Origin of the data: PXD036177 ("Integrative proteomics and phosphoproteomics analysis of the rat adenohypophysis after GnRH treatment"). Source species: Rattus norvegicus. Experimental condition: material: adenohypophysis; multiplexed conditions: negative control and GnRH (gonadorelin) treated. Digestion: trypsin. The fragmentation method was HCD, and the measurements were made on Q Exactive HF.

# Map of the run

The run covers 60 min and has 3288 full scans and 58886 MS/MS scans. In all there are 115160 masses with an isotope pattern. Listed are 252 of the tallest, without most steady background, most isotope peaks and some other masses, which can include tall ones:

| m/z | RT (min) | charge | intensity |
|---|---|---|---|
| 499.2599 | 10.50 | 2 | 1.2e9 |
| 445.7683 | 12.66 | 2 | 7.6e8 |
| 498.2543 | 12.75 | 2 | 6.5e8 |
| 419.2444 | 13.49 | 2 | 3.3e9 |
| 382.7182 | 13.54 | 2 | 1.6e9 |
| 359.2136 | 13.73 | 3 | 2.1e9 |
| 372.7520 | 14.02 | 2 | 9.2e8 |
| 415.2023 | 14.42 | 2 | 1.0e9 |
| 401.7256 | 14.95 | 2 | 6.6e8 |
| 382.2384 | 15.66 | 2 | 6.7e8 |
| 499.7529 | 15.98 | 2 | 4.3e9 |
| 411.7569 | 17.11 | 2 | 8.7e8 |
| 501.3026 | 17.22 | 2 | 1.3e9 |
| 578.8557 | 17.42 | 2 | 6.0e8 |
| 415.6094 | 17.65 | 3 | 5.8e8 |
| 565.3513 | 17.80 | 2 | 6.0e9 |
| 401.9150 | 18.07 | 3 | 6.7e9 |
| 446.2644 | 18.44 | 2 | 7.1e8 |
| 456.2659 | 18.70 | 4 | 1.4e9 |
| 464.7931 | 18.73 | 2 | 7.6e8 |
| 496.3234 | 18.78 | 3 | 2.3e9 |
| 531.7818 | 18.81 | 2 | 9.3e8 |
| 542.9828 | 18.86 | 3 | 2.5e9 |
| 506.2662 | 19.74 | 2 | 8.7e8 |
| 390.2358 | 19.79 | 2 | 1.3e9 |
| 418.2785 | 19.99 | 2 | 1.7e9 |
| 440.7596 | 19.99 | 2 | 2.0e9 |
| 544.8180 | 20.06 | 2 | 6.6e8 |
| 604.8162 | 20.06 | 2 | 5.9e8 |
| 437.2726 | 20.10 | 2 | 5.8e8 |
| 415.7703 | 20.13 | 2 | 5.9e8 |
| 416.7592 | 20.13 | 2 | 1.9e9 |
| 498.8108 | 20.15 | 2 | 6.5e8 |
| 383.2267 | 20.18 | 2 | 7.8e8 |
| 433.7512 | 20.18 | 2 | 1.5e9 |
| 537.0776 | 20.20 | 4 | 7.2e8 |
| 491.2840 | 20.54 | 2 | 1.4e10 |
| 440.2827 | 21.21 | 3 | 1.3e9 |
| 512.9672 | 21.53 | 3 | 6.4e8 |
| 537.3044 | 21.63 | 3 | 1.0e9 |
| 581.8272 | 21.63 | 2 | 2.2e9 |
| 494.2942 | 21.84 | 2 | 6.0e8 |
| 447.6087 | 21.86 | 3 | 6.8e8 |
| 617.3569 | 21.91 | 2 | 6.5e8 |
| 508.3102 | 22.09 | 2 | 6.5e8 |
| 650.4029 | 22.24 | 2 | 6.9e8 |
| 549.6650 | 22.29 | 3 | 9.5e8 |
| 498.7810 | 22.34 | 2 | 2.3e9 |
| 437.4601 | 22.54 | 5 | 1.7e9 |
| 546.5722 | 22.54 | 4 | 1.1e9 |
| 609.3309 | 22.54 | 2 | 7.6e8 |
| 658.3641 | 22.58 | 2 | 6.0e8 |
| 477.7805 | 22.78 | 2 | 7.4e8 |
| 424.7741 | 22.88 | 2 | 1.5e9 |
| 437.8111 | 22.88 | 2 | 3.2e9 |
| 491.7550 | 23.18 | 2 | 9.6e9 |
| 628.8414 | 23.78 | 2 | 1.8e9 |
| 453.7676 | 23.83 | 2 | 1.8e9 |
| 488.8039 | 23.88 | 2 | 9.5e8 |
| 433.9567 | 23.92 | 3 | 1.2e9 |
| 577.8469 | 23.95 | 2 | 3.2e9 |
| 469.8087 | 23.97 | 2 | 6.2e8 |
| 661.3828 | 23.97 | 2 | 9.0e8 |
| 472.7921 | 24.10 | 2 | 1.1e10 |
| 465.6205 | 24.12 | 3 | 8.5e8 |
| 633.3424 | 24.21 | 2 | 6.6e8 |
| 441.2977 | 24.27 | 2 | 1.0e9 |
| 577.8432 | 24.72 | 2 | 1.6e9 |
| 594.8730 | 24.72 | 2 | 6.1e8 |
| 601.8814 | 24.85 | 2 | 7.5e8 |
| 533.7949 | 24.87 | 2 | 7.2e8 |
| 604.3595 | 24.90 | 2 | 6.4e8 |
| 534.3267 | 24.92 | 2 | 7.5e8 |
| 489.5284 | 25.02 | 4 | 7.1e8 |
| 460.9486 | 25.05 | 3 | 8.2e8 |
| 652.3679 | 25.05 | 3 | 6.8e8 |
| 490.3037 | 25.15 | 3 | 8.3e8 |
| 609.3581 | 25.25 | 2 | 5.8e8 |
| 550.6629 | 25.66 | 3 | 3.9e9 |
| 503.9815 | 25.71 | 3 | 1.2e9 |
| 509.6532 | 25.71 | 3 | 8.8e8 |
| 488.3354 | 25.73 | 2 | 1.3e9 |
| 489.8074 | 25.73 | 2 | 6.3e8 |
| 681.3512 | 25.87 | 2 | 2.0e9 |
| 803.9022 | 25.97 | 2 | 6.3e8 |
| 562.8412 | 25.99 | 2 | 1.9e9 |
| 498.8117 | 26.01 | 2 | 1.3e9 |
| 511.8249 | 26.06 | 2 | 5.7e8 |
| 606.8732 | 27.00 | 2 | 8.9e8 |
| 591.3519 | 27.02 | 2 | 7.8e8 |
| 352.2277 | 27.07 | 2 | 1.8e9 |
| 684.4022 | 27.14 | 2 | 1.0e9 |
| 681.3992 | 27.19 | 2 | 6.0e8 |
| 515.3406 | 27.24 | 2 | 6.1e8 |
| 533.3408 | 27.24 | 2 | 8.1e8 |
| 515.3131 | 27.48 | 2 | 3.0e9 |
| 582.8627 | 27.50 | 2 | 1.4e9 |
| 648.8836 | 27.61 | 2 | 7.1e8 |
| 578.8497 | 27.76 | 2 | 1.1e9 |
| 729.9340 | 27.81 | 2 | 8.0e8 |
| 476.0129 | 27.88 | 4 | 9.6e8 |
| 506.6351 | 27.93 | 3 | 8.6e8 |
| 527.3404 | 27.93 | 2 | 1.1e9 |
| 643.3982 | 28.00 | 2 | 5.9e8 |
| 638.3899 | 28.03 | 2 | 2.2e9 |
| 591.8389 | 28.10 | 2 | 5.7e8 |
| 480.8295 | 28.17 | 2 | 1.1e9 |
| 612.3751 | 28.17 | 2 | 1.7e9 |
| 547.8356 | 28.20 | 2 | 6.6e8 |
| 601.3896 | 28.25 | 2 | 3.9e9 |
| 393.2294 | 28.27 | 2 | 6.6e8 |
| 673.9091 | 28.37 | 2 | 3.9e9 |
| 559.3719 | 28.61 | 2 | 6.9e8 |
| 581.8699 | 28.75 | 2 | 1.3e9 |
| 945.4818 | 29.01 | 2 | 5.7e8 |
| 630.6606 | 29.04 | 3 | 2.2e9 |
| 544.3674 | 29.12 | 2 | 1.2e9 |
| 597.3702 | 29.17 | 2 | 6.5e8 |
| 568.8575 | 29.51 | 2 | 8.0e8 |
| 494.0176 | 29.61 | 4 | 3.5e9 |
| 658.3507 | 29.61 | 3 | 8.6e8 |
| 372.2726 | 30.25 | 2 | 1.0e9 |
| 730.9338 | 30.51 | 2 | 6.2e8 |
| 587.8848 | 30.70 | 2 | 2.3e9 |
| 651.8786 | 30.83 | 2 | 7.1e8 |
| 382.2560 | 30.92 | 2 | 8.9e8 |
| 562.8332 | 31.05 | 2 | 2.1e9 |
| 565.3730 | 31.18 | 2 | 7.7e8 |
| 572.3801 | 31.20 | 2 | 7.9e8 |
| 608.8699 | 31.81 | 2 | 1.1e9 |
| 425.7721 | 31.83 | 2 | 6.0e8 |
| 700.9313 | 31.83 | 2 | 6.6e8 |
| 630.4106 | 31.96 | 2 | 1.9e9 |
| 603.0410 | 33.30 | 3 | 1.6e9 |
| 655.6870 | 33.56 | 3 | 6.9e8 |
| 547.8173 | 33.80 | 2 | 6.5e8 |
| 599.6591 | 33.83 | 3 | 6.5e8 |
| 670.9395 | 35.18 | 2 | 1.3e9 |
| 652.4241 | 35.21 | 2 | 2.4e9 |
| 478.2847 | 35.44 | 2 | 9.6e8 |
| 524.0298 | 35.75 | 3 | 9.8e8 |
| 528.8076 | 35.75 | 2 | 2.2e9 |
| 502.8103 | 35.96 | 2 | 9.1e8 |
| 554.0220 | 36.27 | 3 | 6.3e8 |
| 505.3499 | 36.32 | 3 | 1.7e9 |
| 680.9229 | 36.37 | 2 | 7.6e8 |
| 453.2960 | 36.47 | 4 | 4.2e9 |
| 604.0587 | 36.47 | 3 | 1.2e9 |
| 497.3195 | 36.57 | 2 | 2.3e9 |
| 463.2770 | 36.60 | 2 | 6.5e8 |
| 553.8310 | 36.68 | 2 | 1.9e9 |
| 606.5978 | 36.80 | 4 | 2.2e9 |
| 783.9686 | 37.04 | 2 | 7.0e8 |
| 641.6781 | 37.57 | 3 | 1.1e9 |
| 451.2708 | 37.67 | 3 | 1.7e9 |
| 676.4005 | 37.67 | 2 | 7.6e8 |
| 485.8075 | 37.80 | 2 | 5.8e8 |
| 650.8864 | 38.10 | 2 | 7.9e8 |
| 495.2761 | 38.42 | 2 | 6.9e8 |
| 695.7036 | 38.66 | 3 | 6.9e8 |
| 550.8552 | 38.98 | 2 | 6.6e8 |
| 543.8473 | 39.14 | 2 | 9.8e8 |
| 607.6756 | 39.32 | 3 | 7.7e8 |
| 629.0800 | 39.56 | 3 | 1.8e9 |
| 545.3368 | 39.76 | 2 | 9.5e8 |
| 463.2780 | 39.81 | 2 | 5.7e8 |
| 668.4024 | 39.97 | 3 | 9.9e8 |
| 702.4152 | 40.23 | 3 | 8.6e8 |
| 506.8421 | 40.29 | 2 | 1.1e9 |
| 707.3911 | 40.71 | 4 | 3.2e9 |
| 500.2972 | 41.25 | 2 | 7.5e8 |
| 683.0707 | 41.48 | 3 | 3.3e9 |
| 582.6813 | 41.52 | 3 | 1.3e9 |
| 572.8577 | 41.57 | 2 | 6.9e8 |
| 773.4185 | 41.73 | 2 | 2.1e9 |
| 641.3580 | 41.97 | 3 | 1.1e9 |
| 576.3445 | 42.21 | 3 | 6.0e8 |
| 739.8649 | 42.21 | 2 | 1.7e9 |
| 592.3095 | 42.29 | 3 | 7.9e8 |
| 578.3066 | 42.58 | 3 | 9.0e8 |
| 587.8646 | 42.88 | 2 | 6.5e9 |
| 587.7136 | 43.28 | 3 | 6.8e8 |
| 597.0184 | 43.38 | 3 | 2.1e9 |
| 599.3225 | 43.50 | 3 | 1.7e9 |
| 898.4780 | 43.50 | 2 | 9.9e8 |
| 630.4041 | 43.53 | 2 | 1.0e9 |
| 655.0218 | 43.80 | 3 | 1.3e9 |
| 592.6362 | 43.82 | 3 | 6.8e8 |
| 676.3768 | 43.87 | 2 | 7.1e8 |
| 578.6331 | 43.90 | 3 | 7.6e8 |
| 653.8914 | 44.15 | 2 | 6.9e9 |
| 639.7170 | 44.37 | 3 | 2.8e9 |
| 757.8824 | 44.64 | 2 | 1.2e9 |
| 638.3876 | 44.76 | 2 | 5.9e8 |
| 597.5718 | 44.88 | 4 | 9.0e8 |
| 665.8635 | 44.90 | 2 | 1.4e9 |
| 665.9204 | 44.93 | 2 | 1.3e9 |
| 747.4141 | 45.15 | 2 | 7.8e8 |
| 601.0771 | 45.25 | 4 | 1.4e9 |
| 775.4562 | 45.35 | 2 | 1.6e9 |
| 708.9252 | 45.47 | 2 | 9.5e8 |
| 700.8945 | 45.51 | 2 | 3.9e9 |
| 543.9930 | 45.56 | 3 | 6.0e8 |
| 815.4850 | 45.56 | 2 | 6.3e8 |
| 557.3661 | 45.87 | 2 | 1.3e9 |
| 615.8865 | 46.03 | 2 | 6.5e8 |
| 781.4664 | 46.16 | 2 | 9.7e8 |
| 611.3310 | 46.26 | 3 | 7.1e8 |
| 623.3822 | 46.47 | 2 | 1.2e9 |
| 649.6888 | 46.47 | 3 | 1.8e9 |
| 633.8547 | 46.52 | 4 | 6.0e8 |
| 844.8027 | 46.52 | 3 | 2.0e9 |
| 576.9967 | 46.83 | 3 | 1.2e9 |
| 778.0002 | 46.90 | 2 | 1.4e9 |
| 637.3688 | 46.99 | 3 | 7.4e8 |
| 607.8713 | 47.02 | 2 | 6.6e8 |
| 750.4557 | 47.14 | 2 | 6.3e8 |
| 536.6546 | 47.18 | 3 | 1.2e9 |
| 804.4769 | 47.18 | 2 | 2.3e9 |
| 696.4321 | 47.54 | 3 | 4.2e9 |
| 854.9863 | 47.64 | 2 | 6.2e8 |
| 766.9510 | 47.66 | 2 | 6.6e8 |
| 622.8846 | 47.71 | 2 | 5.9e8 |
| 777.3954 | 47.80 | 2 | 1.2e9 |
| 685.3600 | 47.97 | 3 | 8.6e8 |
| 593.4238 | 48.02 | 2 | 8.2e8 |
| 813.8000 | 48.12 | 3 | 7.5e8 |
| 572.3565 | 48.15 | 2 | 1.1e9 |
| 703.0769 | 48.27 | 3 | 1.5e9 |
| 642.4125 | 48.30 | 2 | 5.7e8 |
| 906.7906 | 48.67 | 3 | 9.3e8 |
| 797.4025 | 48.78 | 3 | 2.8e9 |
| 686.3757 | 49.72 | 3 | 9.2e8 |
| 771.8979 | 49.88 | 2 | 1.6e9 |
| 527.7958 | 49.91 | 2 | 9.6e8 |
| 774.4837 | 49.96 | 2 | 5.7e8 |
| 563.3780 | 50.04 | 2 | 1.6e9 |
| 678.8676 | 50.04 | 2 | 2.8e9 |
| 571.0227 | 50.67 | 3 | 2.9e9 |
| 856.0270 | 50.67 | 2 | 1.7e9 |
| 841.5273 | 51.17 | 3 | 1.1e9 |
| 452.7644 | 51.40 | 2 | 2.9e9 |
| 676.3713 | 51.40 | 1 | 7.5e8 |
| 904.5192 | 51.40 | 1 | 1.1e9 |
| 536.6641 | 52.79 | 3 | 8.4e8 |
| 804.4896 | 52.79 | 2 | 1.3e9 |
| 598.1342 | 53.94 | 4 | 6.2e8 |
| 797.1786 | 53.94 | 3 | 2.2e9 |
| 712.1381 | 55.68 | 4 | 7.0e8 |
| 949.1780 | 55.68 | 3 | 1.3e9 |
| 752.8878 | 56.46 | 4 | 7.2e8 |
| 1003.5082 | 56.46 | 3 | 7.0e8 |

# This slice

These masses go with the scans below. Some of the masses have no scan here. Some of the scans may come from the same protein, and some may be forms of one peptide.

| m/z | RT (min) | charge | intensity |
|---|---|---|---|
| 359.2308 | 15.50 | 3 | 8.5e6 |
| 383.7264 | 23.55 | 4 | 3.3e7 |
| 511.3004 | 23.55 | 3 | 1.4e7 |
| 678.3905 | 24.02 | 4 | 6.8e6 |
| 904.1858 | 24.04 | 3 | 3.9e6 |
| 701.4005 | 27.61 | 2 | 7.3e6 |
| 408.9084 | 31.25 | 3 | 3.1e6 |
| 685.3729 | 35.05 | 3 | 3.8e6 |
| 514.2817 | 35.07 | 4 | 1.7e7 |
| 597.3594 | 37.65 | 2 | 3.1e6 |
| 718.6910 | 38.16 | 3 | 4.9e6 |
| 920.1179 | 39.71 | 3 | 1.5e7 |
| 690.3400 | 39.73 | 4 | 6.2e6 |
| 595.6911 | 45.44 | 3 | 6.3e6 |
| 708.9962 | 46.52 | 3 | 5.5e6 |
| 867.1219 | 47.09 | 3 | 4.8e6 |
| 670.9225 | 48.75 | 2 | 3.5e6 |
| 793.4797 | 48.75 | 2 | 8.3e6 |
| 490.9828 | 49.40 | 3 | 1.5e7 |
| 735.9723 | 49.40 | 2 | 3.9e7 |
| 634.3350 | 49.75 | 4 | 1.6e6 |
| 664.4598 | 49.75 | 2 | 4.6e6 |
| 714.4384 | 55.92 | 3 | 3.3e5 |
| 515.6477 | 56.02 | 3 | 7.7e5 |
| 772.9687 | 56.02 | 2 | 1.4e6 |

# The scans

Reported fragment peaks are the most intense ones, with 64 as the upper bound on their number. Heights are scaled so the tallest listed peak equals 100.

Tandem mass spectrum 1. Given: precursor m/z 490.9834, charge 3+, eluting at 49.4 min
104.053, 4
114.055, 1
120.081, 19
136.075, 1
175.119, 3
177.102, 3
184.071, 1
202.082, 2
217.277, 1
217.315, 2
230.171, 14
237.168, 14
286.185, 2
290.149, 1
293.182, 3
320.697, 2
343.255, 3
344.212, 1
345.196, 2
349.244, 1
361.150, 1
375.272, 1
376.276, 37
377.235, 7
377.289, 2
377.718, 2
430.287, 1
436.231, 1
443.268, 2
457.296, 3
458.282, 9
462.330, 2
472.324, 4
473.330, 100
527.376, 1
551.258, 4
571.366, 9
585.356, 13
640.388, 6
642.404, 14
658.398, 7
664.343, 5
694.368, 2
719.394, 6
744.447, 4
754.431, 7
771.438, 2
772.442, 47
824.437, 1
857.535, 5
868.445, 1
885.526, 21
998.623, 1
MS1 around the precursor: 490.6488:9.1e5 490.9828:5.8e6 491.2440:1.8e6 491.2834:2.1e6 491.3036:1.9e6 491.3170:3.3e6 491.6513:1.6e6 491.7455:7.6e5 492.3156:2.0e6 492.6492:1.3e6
Peak annotations:
184.071	internal-SN-H2O
202.082	internal-SN
230.171	whole tag
237.168	y2++
345.196	b1
376.276	y1
430.287	a2
458.282	b2
473.330	y2
571.366	b3
640.388	b4-H2O
658.398	b4
744.447	a5
754.431	b5-H2O
772.442	b5
857.535	a6
885.526	b6
Interpretation: (+229.16)-DILSNLIPK(+229.16)
Confidence: very high
Source protein: Citrate synthase, mitochondrial (Cs, Q8VHF5)

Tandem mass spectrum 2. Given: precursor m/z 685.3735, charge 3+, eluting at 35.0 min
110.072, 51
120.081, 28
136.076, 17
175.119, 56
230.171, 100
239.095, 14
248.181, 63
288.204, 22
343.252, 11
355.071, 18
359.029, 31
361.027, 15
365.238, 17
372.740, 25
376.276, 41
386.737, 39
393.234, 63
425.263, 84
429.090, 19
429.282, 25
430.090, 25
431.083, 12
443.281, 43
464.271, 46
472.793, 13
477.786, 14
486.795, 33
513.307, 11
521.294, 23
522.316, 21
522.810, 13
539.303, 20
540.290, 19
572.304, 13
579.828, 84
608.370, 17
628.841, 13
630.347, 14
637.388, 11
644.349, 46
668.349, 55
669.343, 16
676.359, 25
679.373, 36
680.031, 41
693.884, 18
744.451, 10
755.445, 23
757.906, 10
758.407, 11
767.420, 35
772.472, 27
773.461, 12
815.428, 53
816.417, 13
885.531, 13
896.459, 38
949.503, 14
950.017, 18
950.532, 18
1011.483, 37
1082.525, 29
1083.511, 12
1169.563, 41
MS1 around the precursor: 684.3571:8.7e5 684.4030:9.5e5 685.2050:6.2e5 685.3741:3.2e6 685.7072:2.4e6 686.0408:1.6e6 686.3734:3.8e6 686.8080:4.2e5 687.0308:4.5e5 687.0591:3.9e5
Peak annotations:
110.072	imm. H
120.081	imm. F
175.119	y1
230.171	whole tag
288.204	y2
386.737	b5++
425.263	y3
443.281	b6++
477.786	b7-H2O++
486.795	b7++
513.307	b8-H2O++
522.316	b8++
540.290	y4
579.828	b9++
608.370	b4-NH3
644.349	b10++
668.349	y5
679.373	prec-H2O+++
693.884	b11++
755.445	b5-NH3
767.420	y6
772.472	b5
815.428	b13++
896.459	y7
1011.483	y8
1082.525	y9
1169.563	y10
Interpretation: (+229.16)-RAPAFLSADEVQDHLR
Confidence: very high
Source protein: Ketimine reductase mu-crystallin (Crym, Q9QYU4)

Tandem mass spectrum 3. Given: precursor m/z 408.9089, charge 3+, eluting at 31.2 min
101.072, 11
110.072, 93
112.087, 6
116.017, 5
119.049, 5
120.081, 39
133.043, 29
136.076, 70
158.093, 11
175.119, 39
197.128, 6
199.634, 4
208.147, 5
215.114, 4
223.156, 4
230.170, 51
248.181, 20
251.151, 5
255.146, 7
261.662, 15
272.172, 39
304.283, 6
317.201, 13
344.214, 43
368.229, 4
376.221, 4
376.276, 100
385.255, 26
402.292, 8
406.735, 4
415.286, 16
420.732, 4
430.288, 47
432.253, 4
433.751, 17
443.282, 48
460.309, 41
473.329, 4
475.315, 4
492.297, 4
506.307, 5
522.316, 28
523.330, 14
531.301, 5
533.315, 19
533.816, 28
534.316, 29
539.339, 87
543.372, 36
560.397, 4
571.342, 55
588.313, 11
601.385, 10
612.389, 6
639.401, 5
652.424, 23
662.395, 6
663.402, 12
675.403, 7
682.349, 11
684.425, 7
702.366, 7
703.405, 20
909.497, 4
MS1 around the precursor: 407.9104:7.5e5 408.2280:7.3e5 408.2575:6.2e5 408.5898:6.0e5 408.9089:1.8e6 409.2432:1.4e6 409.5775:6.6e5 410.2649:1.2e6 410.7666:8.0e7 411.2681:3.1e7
Peak annotations:
110.072	imm. H
112.087	imm. R-NH3
133.043	imm. C(cam)
158.093	y1-NH3
175.119	y1
230.170	whole tag
255.146	y2-NH3
261.662	y4++
272.172	y2
317.201	b1
368.229	y3-NH3
385.255	y3
402.292	a2
420.732	b5++
430.288	b2
522.316	y4
543.372	b3
675.403	a4
682.349	y5
703.405	b4
Interpretation: (+229.16)-SLLC(+57.02)HLPR
Confidence: very high
Source protein: Probable ATP-dependent RNA helicase DDX56 (Ddx56, A0A0G2K0E0)

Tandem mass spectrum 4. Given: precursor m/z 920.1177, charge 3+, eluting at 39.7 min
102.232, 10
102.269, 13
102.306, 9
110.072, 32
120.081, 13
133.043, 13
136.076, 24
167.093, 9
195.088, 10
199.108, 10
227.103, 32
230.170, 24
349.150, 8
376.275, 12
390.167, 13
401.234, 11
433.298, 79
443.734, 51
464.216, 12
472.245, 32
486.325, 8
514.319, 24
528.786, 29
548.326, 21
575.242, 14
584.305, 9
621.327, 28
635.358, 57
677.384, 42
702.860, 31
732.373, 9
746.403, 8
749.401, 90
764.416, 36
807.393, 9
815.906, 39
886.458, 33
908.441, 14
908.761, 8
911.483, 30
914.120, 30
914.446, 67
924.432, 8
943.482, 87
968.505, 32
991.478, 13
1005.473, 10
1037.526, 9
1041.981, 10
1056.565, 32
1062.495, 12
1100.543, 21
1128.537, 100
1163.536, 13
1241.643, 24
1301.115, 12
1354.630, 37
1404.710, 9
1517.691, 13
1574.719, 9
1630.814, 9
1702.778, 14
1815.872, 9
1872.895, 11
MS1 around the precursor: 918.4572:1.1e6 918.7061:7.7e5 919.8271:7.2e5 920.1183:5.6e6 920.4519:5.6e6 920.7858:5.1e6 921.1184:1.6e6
Peak annotations:
110.072	imm. H
120.081	imm. F
133.043	imm. C(cam)
136.076	imm. Y
167.093	internal-GH-CO
195.088	internal-GH
199.108	internal-PE-CO
227.103	internal-PE
230.170	whole tag
349.150	internal-YGQ
376.275	y1
390.167	internal-PEY
401.234	b2
433.298	y2
443.734	y6++
472.245	y7++
486.325	a3
514.319	b3
528.786	y8++
548.326	y3
584.305	y9-NH3++
621.327	y10++
635.358	y4
677.384	b4
702.860	y11++
732.373	y5-NH3
746.403	b5-H2O
749.401	y5
764.416	b5
807.393	y13-NH3++
815.906	y13++
886.458	y6
911.483	b6
914.120	prec-H2O+++
914.446	prec-NH3+++
924.432	y15++
943.482	y7
968.505	b7
1005.473	b16++
1056.565	y8
1062.495	b17++
1100.543	a8
1128.537	b8
1163.536	b19++
1241.643	y10
1354.630	b10
1404.710	y11
1517.691	b11
1574.719	b12
1630.814	y13
1702.778	b13
1815.872	b14
1872.895	b15
Interpretation: (+229.16)-GNLYSFGC(+57.02)PEYGQLGHNSDGK(+229.16)
Confidence: very high
Source protein: Protein RCC2 (Rcc2, F1LVV4)

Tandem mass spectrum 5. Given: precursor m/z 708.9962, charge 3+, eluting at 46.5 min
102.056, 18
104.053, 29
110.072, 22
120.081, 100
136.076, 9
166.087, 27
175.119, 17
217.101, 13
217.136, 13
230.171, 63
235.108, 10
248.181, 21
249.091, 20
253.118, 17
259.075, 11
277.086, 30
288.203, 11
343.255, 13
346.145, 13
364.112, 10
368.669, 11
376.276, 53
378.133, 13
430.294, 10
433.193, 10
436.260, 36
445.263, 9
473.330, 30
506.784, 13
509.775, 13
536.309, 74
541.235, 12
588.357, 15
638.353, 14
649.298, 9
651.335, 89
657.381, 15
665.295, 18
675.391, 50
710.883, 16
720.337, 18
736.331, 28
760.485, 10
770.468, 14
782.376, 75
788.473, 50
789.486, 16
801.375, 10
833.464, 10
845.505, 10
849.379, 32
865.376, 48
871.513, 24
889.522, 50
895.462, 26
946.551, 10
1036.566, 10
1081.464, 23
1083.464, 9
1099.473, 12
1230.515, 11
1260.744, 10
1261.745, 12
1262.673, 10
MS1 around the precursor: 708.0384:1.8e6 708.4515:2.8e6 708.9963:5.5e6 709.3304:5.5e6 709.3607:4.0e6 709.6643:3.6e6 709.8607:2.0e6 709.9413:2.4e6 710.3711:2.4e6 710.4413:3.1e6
Peak annotations:
102.056	imm. E
104.053	imm. M
120.081	imm. F
230.171	whole tag
376.276	y1
536.309	y2
651.335	y3
665.295	b4
736.331	b5
782.376	y4
801.375	b6-CH4SO
865.376	b6
895.462	y5
1081.464	b8-H2O
1099.473	b8
1230.515	b9
Interpretation: (+229.16)-M(+15.99)AC(+57.02)GAEFSMLMDC(+57.02)K(+229.16)
Confidence: very high
Source protein: Protein RCC2 (Rcc2, F1LVV4)

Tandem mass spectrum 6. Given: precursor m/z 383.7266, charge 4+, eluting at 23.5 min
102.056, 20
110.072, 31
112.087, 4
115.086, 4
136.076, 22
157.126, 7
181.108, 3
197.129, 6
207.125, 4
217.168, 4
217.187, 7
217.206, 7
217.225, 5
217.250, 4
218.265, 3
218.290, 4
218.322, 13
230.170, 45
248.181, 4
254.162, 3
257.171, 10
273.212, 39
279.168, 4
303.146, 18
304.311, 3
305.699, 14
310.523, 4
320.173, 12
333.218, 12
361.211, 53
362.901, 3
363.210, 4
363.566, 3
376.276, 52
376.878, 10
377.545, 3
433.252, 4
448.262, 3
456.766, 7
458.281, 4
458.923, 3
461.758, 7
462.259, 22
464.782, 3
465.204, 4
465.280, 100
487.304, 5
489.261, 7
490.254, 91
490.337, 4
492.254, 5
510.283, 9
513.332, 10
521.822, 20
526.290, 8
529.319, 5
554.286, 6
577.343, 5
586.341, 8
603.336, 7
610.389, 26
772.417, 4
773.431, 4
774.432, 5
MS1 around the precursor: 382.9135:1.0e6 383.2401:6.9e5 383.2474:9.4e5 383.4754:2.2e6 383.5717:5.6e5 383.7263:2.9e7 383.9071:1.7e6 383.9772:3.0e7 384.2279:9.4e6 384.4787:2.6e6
Peak annotations:
102.056	imm. E
110.072	imm. H
112.087	imm. R-NH3
136.076	imm. Y
230.170	whole tag
254.162	internal-RP
257.171	y2++
305.699	y3++
310.523	y5+++
320.173	internal-YR
333.218	a1
361.211	b1
376.276	y1
456.766	y5-NH3++
461.758	b5++
462.259	a2
465.280	y5++
490.254	b2
510.283	b6++
513.332	y2
521.822	y6++
554.286	internal-YRPH
577.343	y7-H2O++
586.341	y7++
603.336	b3
610.389	y3
Interpretation: (+229.16)-MEIYRPHK(+229.16)
Confidence: very high
Source protein: histone deacetylase (Hdac2, B1WBY8)

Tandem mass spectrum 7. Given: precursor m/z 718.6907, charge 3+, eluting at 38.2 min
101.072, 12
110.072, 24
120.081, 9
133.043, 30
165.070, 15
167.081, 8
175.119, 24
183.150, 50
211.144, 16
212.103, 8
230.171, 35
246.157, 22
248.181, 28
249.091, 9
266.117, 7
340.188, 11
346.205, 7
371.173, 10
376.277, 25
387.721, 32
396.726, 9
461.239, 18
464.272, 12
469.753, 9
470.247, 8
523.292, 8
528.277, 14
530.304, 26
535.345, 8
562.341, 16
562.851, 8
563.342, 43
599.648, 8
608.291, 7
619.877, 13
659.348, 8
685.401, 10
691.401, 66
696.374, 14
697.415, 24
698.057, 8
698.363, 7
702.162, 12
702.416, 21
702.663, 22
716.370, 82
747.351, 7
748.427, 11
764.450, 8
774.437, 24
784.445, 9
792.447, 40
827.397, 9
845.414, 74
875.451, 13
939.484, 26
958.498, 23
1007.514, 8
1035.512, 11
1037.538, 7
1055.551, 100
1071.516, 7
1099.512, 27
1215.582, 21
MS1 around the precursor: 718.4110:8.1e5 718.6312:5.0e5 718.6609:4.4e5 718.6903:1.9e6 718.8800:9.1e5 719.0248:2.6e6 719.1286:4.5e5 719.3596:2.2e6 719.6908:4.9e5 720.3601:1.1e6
Peak annotations:
101.072	imm. Q
120.081	imm. F
133.043	imm. C(cam)
175.119	y1
183.150	internal-PI-CO
211.144	internal-PI
230.171	whole tag
246.157	y2
249.091	internal-TM(+15.99)
340.188	internal-PIE
371.173	internal-C(+57.02)PI
464.272	b2
528.277	y10++
530.304	y5
535.345	a3
563.342	b3
608.291	y11++
659.348	y6
691.401	b4
698.363	y7-H2O
716.370	y7
764.450	a5
774.437	b5-H2O
792.447	b5
827.397	y8-H2O
845.414	y8
939.484	b6
958.498	y9
1035.512	b7-CH4SO
1037.538	y10-H2O
1055.551	y10
1071.516	a7
1099.512	b7
1215.582	y11
Interpretation: (+229.16)-FSVQTM(+15.99)C(+57.02)PIEGEGNIAR
Confidence: very high
Source protein: Aminoacyl tRNA synthase complex-interacting multifunctional protein 2 (Aimp2, Q32PX2)

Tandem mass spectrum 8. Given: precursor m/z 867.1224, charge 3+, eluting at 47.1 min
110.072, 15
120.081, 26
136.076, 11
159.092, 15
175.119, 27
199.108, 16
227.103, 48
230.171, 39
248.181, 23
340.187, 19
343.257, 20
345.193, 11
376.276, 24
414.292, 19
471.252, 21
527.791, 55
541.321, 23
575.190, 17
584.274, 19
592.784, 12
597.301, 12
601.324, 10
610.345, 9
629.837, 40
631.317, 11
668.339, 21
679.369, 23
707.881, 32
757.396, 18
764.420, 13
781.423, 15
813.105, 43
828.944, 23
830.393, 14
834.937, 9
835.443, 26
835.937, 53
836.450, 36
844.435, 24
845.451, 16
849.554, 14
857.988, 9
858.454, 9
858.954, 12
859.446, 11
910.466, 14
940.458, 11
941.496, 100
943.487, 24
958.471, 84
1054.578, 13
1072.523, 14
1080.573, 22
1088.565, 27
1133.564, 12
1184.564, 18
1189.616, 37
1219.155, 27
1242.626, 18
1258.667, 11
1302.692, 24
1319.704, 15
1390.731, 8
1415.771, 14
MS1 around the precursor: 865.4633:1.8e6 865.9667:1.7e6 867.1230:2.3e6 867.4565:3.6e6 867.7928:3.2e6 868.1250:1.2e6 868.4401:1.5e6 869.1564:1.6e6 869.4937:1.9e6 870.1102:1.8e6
Peak annotations:
110.072	imm. H
120.081	imm. F
175.119	y1
230.171	whole tag
340.187	internal-PEL
345.193	b1
471.252	y8++
541.321	b3
610.345	y5
757.396	b5
844.435	b6
940.458	b7-H2O
941.496	y8
958.471	b7
1088.565	y9
1184.564	b9
1189.616	y10
1302.692	y11
1415.771	y12
Interpretation: (+229.16)-DPVSESNPELLTFPSFHQGLR
Confidence: very high
Source protein: Cadherin-1 (Cdh1, Q9R0T4)

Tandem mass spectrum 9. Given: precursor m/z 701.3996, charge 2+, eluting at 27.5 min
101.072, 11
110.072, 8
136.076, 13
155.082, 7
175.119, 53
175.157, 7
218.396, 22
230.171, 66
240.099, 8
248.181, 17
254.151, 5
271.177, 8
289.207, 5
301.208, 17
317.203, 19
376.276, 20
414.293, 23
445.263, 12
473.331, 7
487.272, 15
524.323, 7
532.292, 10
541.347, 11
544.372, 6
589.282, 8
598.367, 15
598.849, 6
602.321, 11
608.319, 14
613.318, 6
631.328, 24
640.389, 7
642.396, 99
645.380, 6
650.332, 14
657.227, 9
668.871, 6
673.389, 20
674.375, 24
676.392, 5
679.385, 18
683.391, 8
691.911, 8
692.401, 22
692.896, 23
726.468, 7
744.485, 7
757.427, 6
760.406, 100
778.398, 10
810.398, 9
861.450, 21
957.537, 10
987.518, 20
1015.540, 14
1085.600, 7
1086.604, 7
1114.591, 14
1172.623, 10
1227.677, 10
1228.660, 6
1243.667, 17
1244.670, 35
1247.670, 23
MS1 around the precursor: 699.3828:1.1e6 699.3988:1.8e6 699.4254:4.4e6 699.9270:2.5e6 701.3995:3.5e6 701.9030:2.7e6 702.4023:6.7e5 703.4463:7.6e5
Peak annotations:
101.072	imm. Q
155.082	internal-PG
175.119	y1
230.171	whole tag
254.151	internal-PGV
271.177	y5++
289.207	a1
317.203	b1
445.263	b2
524.323	y5-NH3
532.292	b3
541.347	y5
642.396	y6
645.380	b4
692.401	prec-H2O++
692.896	prec-H2O++ iso1
757.427	y7
760.406	b5
861.450	b6
957.537	y9
1015.540	b8
1085.600	y10
1086.604	a9
1114.591	b9
1227.677	b10
Interpretation: (+229.16)-SQSIDTPGVIR
Confidence: very high
Source protein: SIN3 transcription regulator family member B (Sin3b, A0ABK0LBX2)

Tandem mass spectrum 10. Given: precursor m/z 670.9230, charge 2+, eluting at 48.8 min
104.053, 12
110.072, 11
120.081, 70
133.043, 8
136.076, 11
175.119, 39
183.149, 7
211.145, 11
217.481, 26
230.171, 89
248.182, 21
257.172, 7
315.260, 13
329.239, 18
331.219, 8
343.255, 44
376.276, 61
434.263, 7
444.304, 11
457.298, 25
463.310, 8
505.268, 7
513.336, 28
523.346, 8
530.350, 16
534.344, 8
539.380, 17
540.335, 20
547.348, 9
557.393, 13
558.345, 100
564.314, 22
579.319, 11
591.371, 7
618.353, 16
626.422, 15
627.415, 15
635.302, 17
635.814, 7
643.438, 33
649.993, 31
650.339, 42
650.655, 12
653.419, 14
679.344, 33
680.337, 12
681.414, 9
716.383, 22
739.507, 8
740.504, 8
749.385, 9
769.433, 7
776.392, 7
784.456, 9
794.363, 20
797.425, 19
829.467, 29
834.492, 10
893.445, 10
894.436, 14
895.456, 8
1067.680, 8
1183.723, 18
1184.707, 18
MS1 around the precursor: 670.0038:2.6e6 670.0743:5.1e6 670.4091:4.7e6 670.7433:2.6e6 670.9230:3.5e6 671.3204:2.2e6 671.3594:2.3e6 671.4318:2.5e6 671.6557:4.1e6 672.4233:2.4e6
Peak annotations:
120.081	imm. F
230.171	whole tag
331.219	b1
376.276	y1
444.304	b2
539.380	b3-H2O
557.393	b3
784.456	y4
Interpretation: (+229.16)-TLLFFNK(+229.16)
Confidence: moderate
Source protein: Zinc finger protein 592 (Predicted) (Zfp592, A6JCE7), if the peptide is right
Probably mixed in: (+229.16)-EAAASGLPLMVIIHK(+229.16), 3+, precursor 670.08. Ions: y2 513.336, y3 626.422, b6 716.383, y4 739.507, b7 829.467

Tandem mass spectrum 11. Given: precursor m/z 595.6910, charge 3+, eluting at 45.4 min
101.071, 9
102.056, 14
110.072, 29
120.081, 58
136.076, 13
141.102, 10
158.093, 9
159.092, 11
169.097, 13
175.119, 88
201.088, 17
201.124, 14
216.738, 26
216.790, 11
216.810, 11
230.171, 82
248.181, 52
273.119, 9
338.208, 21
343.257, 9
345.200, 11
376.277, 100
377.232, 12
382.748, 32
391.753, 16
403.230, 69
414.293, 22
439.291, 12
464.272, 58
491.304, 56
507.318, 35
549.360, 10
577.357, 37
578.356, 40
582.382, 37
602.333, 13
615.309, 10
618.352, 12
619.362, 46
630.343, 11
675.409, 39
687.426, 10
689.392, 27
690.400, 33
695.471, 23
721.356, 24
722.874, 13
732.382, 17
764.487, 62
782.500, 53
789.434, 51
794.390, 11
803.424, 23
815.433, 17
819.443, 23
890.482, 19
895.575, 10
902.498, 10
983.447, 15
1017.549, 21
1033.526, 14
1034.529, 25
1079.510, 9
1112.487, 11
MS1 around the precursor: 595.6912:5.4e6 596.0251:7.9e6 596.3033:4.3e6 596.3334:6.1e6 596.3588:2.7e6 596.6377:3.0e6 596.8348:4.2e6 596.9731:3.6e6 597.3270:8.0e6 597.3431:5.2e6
Peak annotations:
101.071	imm. Q
102.056	imm. E
230.171	whole tag
343.257	b1
376.277	y1
414.293	b2
491.304	y2
582.382	b4
619.362	y3
690.400	y4
695.471	b5
764.487	b6-H2O
782.500	b6
819.443	y5
890.482	y6
Interpretation: (+229.16)-IAPALSIAEAQDK(+229.16)
Confidence: very high
Source protein: Sorting nexin 19 (Snx19, D3ZXB9)

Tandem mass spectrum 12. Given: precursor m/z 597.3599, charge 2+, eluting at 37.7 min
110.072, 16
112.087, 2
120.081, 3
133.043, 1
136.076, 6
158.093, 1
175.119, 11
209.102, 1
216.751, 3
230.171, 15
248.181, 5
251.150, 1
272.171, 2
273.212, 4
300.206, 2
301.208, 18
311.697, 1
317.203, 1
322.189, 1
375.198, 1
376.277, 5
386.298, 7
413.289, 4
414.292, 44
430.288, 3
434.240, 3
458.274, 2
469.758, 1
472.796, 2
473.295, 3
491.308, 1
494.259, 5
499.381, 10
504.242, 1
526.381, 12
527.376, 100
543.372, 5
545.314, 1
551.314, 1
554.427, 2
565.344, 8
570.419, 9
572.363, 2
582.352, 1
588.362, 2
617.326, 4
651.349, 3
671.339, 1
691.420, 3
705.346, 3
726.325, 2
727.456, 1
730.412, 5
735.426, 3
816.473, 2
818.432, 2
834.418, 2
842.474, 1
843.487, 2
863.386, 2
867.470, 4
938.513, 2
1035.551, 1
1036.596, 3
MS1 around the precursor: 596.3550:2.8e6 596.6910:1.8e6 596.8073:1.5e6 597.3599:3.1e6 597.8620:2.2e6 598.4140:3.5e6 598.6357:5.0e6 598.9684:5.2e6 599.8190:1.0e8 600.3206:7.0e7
Peak annotations:
112.087	imm. R-NH3
120.081	imm. F
158.093	y1-NH3
175.119	y1
230.171	whole tag
317.203	b1
430.288	b2
543.372	b3
651.349	y5
Interpretation: (+229.16)-SLLESFLR
Confidence: moderate
Alternative assignments: (+229.16)-LSIYEALR (very low)
Source protein: Sorting nexin 19 (Snx19, D3ZXB9), if the peptide is right

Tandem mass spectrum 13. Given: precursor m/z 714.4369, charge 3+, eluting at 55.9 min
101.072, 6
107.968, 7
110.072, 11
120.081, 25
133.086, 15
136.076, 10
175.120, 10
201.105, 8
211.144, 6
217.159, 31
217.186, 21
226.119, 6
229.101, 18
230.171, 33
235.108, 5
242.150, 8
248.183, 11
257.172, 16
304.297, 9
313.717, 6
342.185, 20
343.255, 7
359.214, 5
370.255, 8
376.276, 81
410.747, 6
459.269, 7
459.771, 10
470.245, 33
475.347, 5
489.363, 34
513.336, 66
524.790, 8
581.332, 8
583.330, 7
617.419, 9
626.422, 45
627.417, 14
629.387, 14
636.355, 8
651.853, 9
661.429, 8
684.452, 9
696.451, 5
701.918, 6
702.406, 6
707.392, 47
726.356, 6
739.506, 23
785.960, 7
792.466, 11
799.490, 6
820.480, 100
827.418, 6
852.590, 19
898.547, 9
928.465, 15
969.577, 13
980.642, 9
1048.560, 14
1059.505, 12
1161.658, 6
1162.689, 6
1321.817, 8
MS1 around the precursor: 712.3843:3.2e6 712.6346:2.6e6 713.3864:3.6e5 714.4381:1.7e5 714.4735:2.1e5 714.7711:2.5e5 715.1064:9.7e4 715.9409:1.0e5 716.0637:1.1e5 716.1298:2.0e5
Peak annotations:
101.072	imm. Q
110.072	imm. H
136.076	imm. Y
201.105	internal-PM-CO
211.144	internal-IP
229.101	internal-PM
230.171	whole tag
235.108	internal-AY
242.150	internal-LQ
257.172	y2++
313.717	y3++
342.185	internal-IPM
370.255	y4++
376.276	y1
470.245	internal-PMLQ
513.336	y2
583.330	internal-PMLQL
626.422	y3
636.355	b4
707.392	b5
739.506	y4
820.480	b6
852.590	y5
980.642	y6
1048.560	b8
1161.658	b9
1321.817	y9
Interpretation: (+229.16)-TAAYAIPMLQLLLHK(+229.16)
Confidence: very high
Source protein: Probable ATP-dependent RNA helicase DDX56 (Ddx56, A0A0G2K0E0)

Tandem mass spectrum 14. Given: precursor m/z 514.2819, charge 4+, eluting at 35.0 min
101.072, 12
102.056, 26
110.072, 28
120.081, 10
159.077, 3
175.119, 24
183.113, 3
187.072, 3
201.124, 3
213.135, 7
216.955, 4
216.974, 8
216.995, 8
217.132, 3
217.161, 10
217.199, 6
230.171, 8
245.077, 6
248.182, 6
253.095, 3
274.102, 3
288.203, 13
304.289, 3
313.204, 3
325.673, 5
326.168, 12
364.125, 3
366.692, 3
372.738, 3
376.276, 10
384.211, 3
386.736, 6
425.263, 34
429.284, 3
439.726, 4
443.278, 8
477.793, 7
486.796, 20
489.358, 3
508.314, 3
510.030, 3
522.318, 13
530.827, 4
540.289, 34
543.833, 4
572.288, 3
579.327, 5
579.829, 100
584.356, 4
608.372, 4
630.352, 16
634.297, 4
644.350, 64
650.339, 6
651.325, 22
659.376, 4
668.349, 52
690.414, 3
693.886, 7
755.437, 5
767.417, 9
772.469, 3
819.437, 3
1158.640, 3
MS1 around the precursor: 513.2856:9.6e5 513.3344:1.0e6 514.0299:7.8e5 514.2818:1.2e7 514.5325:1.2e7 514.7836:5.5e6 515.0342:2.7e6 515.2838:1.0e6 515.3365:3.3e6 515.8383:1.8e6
Same neutral mass as scan 2, in a different charge state and at about the same time. The peaks in common include that scan's b10++, b11++, y1, y2, y3, y4, y5 and y6.
Peak annotations:
101.072	imm. Q
102.056	imm. E
110.072	imm. H
120.081	imm. F
159.077	internal-SA
175.119	y1
183.113	internal-LS-H2O
187.072	internal-AD
201.124	internal-LS
213.135	y3++
230.171	whole tag
245.077	internal-DE
253.095	internal-DH
274.102	internal-SAD
288.203	y2
313.204	b4++
325.673	y5-H2O++
326.168	y5-NH3++
384.211	y6++
386.736	b5++
425.263	y3
439.726	y7-H2O++
443.278	b6++
477.793	b7-H2O++
486.796	b7++
510.030	prec-NH3++++
522.318	b8++
540.289	y4
579.829	b9++
608.372	b4-NH3
644.350	b10++
650.339	y5-H2O
651.325	y5-NH3
668.349	y5
693.886	b11++
755.437	b5-NH3
767.417	y6
772.469	b5
1158.640	b9
Interpretation: (+229.16)-RAPAFLSADEVQDHLR
Confidence: very high
Source protein: Ketimine reductase mu-crystallin (Crym, Q9QYU4)

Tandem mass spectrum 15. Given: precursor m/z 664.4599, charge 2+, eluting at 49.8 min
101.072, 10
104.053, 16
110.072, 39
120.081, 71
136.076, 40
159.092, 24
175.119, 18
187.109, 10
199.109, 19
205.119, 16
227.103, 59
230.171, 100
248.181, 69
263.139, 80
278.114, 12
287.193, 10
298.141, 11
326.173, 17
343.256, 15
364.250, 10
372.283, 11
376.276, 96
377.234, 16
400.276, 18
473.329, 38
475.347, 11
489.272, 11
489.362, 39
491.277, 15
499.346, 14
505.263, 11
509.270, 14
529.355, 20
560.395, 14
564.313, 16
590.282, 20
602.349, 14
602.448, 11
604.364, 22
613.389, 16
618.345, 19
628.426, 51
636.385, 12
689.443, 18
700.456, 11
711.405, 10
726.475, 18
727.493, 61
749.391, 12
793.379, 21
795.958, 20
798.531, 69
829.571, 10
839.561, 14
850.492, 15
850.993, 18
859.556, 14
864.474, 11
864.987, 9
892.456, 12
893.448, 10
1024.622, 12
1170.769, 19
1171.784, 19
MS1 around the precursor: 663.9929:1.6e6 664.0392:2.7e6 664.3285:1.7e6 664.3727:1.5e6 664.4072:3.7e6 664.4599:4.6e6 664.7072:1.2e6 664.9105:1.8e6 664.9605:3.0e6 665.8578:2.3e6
Peak annotations:
230.171	whole tag
287.193	b1
372.283	a2
376.276	y1
400.276	b2
489.362	y2
499.346	b3
602.448	y3
613.389	b4
726.475	b5
829.571	y5
839.561	b6
Interpretation: (+229.16)-GIVNLILK(+229.16)
Confidence: very high
Source protein: Sorting nexin 19 (Snx19, D3ZXB9)

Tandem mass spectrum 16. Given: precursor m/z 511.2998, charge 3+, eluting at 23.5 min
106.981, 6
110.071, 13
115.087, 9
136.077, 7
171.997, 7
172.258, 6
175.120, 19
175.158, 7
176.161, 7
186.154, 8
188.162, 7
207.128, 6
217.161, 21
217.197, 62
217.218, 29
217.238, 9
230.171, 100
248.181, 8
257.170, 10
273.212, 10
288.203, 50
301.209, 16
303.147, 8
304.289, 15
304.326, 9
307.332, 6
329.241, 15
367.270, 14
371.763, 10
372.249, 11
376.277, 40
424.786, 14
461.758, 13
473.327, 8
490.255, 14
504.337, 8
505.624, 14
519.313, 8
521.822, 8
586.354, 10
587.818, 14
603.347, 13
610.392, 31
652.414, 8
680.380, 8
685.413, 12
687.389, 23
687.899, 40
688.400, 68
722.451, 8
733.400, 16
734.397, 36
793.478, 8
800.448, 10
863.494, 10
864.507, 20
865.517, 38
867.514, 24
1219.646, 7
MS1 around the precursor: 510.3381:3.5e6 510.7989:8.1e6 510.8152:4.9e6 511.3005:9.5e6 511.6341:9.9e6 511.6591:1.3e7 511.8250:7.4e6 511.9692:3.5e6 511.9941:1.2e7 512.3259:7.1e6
The same neutral mass as scan 6, in a different charge state and at about the same time. The peaks in common include scan 6's b2, b3, b5++, y1, y2++, y3, y6++ and y7++.
Peak annotations:
110.071	imm. H
136.077	imm. Y
230.171	whole tag
257.170	y2++
376.277	y1
461.758	b5++
490.255	b2
505.624	prec-NH3+++
521.822	y6++
586.354	y7++
603.347	b3
610.392	y3
Interpretation: (+229.16)-MEIYRPHK(+229.16)
Confidence: very high
Source protein: histone deacetylase (Hdac2, B1WBY8)

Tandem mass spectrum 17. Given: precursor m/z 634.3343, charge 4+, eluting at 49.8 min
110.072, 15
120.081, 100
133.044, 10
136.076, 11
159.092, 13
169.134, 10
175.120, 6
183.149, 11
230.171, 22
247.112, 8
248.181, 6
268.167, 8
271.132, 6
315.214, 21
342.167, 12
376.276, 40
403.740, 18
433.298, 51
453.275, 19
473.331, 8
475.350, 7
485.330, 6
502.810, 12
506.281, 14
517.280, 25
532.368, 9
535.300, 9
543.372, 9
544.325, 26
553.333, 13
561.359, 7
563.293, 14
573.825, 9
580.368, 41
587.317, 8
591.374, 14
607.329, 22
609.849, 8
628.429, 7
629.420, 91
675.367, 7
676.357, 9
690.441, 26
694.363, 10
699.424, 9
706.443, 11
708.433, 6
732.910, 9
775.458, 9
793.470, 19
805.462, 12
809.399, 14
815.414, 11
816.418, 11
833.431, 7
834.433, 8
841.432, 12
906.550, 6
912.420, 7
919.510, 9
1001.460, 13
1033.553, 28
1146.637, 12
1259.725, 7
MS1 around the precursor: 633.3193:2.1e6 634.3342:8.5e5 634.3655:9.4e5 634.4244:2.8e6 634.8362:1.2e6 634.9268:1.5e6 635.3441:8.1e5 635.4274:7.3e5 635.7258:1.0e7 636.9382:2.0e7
Peak annotations:
110.072	imm. H
120.081	imm. F
230.171	whole tag
247.112	y2
403.740	b6++
453.275	b7++
485.330	b3
502.810	b8++
544.325	b9-H2O++
553.333	b9++
563.293	internal-PTNLH
609.849	b10-H2O++
732.910	b12++
809.399	y7
Interpretation: (+229.16)-AALPSHVVTMLDNFPTNLHPM
Confidence: moderate
Source protein: Citrate synthase, mitochondrial (Cs, Q8VHF5), if the peptide is right

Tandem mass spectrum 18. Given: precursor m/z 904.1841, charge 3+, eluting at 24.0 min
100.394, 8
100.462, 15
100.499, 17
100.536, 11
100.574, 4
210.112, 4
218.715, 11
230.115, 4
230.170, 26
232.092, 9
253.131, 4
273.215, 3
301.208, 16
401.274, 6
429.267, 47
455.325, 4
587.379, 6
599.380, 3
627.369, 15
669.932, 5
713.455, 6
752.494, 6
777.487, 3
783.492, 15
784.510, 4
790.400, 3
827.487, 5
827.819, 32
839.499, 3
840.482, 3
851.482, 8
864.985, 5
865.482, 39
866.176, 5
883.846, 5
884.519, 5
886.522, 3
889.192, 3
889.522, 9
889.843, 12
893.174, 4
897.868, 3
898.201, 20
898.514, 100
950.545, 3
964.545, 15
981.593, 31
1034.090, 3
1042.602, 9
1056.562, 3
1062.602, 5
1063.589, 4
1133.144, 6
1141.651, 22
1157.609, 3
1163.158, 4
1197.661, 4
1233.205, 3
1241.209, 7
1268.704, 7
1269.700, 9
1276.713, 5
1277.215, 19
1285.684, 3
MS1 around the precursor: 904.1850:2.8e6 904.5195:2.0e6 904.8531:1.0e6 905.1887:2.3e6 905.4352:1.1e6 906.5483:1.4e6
Peak annotations:
230.115	y2
230.170	whole tag
273.215	a1
301.208	b1
401.274	a2
429.267	b2
455.325	internal-K(+229.16)P
587.379	y3
599.380	a4
627.369	b4
669.932	y8++
713.455	y9++
752.494	internal-PTPVK(+229.16)
777.487	y10++
783.492	y5
865.482	b13++
898.201	prec-H2O+++
898.514	prec-NH3+++
950.545	y14++
964.545	b15++
981.593	y7
1034.090	y16-NH3++
1042.602	y16++
1056.562	b9
1062.602	b17++
1133.144	y18-NH3++
1141.651	y18++
1157.609	b10
1241.209	b18++
1285.684	b11
Interpretation: (+229.16)-AQPTPSSSATQSK(+229.16)PTPVK(+229.16)PN
Confidence: very high
Source protein: WD repeat-containing protein 5 (Wdr5, Q498M4)

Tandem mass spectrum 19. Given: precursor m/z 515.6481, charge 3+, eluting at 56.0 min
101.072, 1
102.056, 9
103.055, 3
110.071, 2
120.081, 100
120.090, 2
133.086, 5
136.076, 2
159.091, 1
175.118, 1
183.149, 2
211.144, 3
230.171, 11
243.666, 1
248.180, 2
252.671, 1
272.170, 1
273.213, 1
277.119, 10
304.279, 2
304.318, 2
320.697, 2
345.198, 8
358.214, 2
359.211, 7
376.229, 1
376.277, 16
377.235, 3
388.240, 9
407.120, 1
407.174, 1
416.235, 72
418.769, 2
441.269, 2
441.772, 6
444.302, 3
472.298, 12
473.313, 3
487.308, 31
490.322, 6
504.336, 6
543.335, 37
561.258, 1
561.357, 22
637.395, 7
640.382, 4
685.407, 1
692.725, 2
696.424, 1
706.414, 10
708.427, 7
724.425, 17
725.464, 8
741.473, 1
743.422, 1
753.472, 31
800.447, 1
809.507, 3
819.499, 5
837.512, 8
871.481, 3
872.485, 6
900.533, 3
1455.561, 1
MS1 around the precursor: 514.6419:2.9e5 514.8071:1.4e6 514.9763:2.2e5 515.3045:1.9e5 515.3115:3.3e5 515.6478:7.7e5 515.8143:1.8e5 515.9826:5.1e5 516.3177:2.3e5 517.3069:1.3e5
Peak annotations:
101.072	imm. Q
120.081	imm. F
230.171	whole tag
252.671	y2++
376.277	y1
377.235	b1
487.308	y2-NH3
490.322	b2
504.336	y2
561.357	y3
637.395	b3
706.414	b4-H2O
708.427	y4
724.425	b4
819.499	b5-H2O
837.512	b5
Interpretation: (+229.16)-FLFSLFGQK(+229.16)
Confidence: very high
Source protein: Aminoacyl tRNA synthase complex-interacting multifunctional protein 2 (Aimp2, Q32PX2)

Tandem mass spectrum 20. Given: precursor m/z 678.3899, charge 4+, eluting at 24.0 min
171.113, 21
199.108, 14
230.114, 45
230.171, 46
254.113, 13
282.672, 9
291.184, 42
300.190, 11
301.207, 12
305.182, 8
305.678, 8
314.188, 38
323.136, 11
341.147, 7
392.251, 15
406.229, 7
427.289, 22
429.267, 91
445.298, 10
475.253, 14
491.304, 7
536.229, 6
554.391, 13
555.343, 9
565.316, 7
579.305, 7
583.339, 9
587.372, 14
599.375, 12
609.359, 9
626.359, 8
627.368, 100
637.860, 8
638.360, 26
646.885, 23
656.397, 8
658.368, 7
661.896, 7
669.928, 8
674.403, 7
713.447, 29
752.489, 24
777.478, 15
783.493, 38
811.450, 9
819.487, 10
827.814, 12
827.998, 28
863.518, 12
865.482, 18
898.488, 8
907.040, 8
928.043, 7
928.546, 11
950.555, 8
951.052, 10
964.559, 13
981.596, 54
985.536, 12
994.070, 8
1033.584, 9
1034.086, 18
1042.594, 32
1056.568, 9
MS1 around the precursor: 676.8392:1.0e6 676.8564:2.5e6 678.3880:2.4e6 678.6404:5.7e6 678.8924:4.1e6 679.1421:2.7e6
The same neutral mass as scan 18, in a different charge state and at about the same time. Recurring here: that scan's y3, y5, y7, y8++, y9++, y10++, y14++ and y16++.
Peak annotations:
171.113	internal-PT-CO
199.108	internal-PT
230.114	y2
230.171	whole tag
301.207	b1
392.251	y5++
427.289	internal-SK(+229.16)-H2O
429.267	b2
445.298	internal-SK(+229.16)
491.304	y7++
554.391	internal-PVK(+229.16)
587.372	y3
599.375	a4
609.359	b4-H2O
627.368	b4
669.928	y8++
674.403	internal-TQSK(+229.16)
713.447	y9++
752.489	internal-PTPVK(+229.16)
777.478	y10++
783.493	y5
811.450	b6
819.487	y11-NH3++
827.814	b18+++
827.998	y11++
863.518	y12++
865.482	b13++
898.488	b7
907.040	y13++
950.555	y14++
951.052	y14++ iso1
964.559	y7-NH3
981.596	y7
994.070	y15++
1033.584	y16-H2O++
1034.086	y16-NH3++
1042.594	y16++
1056.568	b9
Interpretation: (+229.16)-AQPTPSSSATQSK(+229.16)PTPVK(+229.16)PN
Confidence: very high
Source protein: WD repeat-containing protein 5 (Wdr5, Q498M4)

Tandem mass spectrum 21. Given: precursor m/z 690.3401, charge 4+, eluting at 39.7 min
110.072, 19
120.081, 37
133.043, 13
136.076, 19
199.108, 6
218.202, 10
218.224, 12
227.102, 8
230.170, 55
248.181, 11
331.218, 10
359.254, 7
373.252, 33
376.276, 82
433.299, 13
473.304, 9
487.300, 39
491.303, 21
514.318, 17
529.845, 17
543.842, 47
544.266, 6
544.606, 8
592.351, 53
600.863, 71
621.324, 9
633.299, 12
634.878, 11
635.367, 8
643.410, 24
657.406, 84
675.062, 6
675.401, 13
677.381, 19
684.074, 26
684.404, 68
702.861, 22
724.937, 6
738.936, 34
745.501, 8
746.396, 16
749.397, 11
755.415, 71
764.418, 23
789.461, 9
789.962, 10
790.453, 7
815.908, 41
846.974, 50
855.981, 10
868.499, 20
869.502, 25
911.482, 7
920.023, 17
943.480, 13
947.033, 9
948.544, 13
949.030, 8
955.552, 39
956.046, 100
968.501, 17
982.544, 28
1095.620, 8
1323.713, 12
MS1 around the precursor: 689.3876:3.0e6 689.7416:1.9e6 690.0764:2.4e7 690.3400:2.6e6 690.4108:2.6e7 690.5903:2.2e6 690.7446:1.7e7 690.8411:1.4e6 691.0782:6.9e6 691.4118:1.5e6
Same neutral mass as scan 4, at another charge and at about the same time. The peaks in common include that scan's y1, y2, y4, y5, y7, y10++, y11++ and y13++.
Peak annotations:
110.072	imm. H
120.081	imm. F
133.043	imm. C(cam)
136.076	imm. Y
230.170	whole tag
359.254	y1-NH3
376.276	y1
433.299	y2
514.318	b3
544.266	y13+++
544.606	y13+++ iso1
621.324	y10++
635.367	y4
677.381	b4
702.861	y11++
746.396	b5-H2O
749.397	y5
764.418	b5
815.908	y13++
911.482	b6
943.480	y7
968.501	b7
Interpretation: (+229.16)-GNLYSFGC(+57.02)PEYGQLGHNSDGK(+229.16)
Confidence: very high
Source protein: Protein RCC2 (Rcc2, F1LVV4)
Probably mixed in: (+229.16)-TGK(+229.16)PMINLYTDK(+229.16), 3+, precursor 690.08. Ions: y2 491.303, y3 592.351, b3 745.501, y4 755.415, y5 868.499, y6 982.544, y7 1095.620, y9 1323.713

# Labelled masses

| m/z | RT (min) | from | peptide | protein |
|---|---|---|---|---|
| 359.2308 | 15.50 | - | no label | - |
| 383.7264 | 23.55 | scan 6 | (+229.16)-MEIYRPHK(+229.16) | Hdac2 |
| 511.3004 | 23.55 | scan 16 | (+229.16)-MEIYRPHK(+229.16) | Hdac2 |
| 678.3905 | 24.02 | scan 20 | (+229.16)-AQPTPSSSATQSK(+229.16)PTPVK(+229.16)PN | Wdr5 |
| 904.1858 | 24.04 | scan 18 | (+229.16)-AQPTPSSSATQSK(+229.16)PTPVK(+229.16)PN | Wdr5 |
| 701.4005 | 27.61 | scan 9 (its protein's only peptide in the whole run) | (+229.16)-SQSIDTPGVIR | Sin3b (rests on one peptide) |
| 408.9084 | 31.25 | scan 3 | (+229.16)-SLLC(+57.02)HLPR | Ddx56 |
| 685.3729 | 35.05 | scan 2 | (+229.16)-RAPAFLSADEVQDHLR | Crym |
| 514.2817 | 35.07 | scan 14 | (+229.16)-RAPAFLSADEVQDHLR | Crym |
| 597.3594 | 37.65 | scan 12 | (+229.16)-SLLESFLR (uncertain) | Snx19, if the peptide is right |
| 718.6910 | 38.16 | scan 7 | (+229.16)-FSVQTM(+15.99)C(+57.02)PIEGEGNIAR | Aimp2 |
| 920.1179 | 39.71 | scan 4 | (+229.16)-GNLYSFGC(+57.02)PEYGQLGHNSDGK(+229.16) | Rcc2 |
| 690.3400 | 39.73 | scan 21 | (+229.16)-GNLYSFGC(+57.02)PEYGQLGHNSDGK(+229.16) | Rcc2 |
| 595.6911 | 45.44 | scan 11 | (+229.16)-IAPALSIAEAQDK(+229.16) | Snx19 |
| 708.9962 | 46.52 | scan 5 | (+229.16)-M(+15.99)AC(+57.02)GAEFSMLMDC(+57.02)K(+229.16) | Rcc2 |
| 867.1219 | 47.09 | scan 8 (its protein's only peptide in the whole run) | (+229.16)-DPVSESNPELLTFPSFHQGLR | Cdh1 (rests on one peptide) |
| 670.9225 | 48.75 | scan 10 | (+229.16)-TLLFFNK(+229.16) (uncertain) | Zfp592, if the peptide is right |
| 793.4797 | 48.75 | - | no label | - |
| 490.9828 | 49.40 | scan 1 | (+229.16)-DILSNLIPK(+229.16) | Cs |
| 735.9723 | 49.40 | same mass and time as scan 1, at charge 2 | (+229.16)-DILSNLIPK(+229.16) | Cs |
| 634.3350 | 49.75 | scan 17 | (+229.16)-AALPSHVVTMLDNFPTNLHPM (uncertain) | Cs, if the peptide is right |
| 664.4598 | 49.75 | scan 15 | (+229.16)-GIVNLILK(+229.16) | Snx19 |
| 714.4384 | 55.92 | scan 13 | (+229.16)-TAAYAIPMLQLLLHK(+229.16) | Ddx56 |
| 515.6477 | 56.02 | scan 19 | (+229.16)-FLFSLFGQK(+229.16) | Aimp2 |
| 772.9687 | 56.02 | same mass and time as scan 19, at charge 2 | (+229.16)-FLFSLFGQK(+229.16) | Aimp2 |

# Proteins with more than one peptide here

- Scans 3 and 13: 2 peptides of Probable ATP-dependent RNA helicase DDX56 (Ddx56, A0A0G2K0E0). These scans cover residues 58-72 and 182-189 of its 546 residues.
- Scans 4, 5 and 21: 2 peptides of Protein RCC2 (Rcc2, F1LVV4). These scans cover residues 257-291 of its 520 residues.
- Scans 7 and 19: 2 peptides of Aminoacyl tRNA synthase complex-interacting multifunctional protein 2 (Aimp2, Q32PX2). These scans cover residues 199-224 of its 320 residues.
- Scans 11 and 15: 2 peptides of Sorting nexin 19 (Snx19, D3ZXB9). These scans cover residues 215-222 and 737-749 of its 997 residues. Scan 12 may belong here too.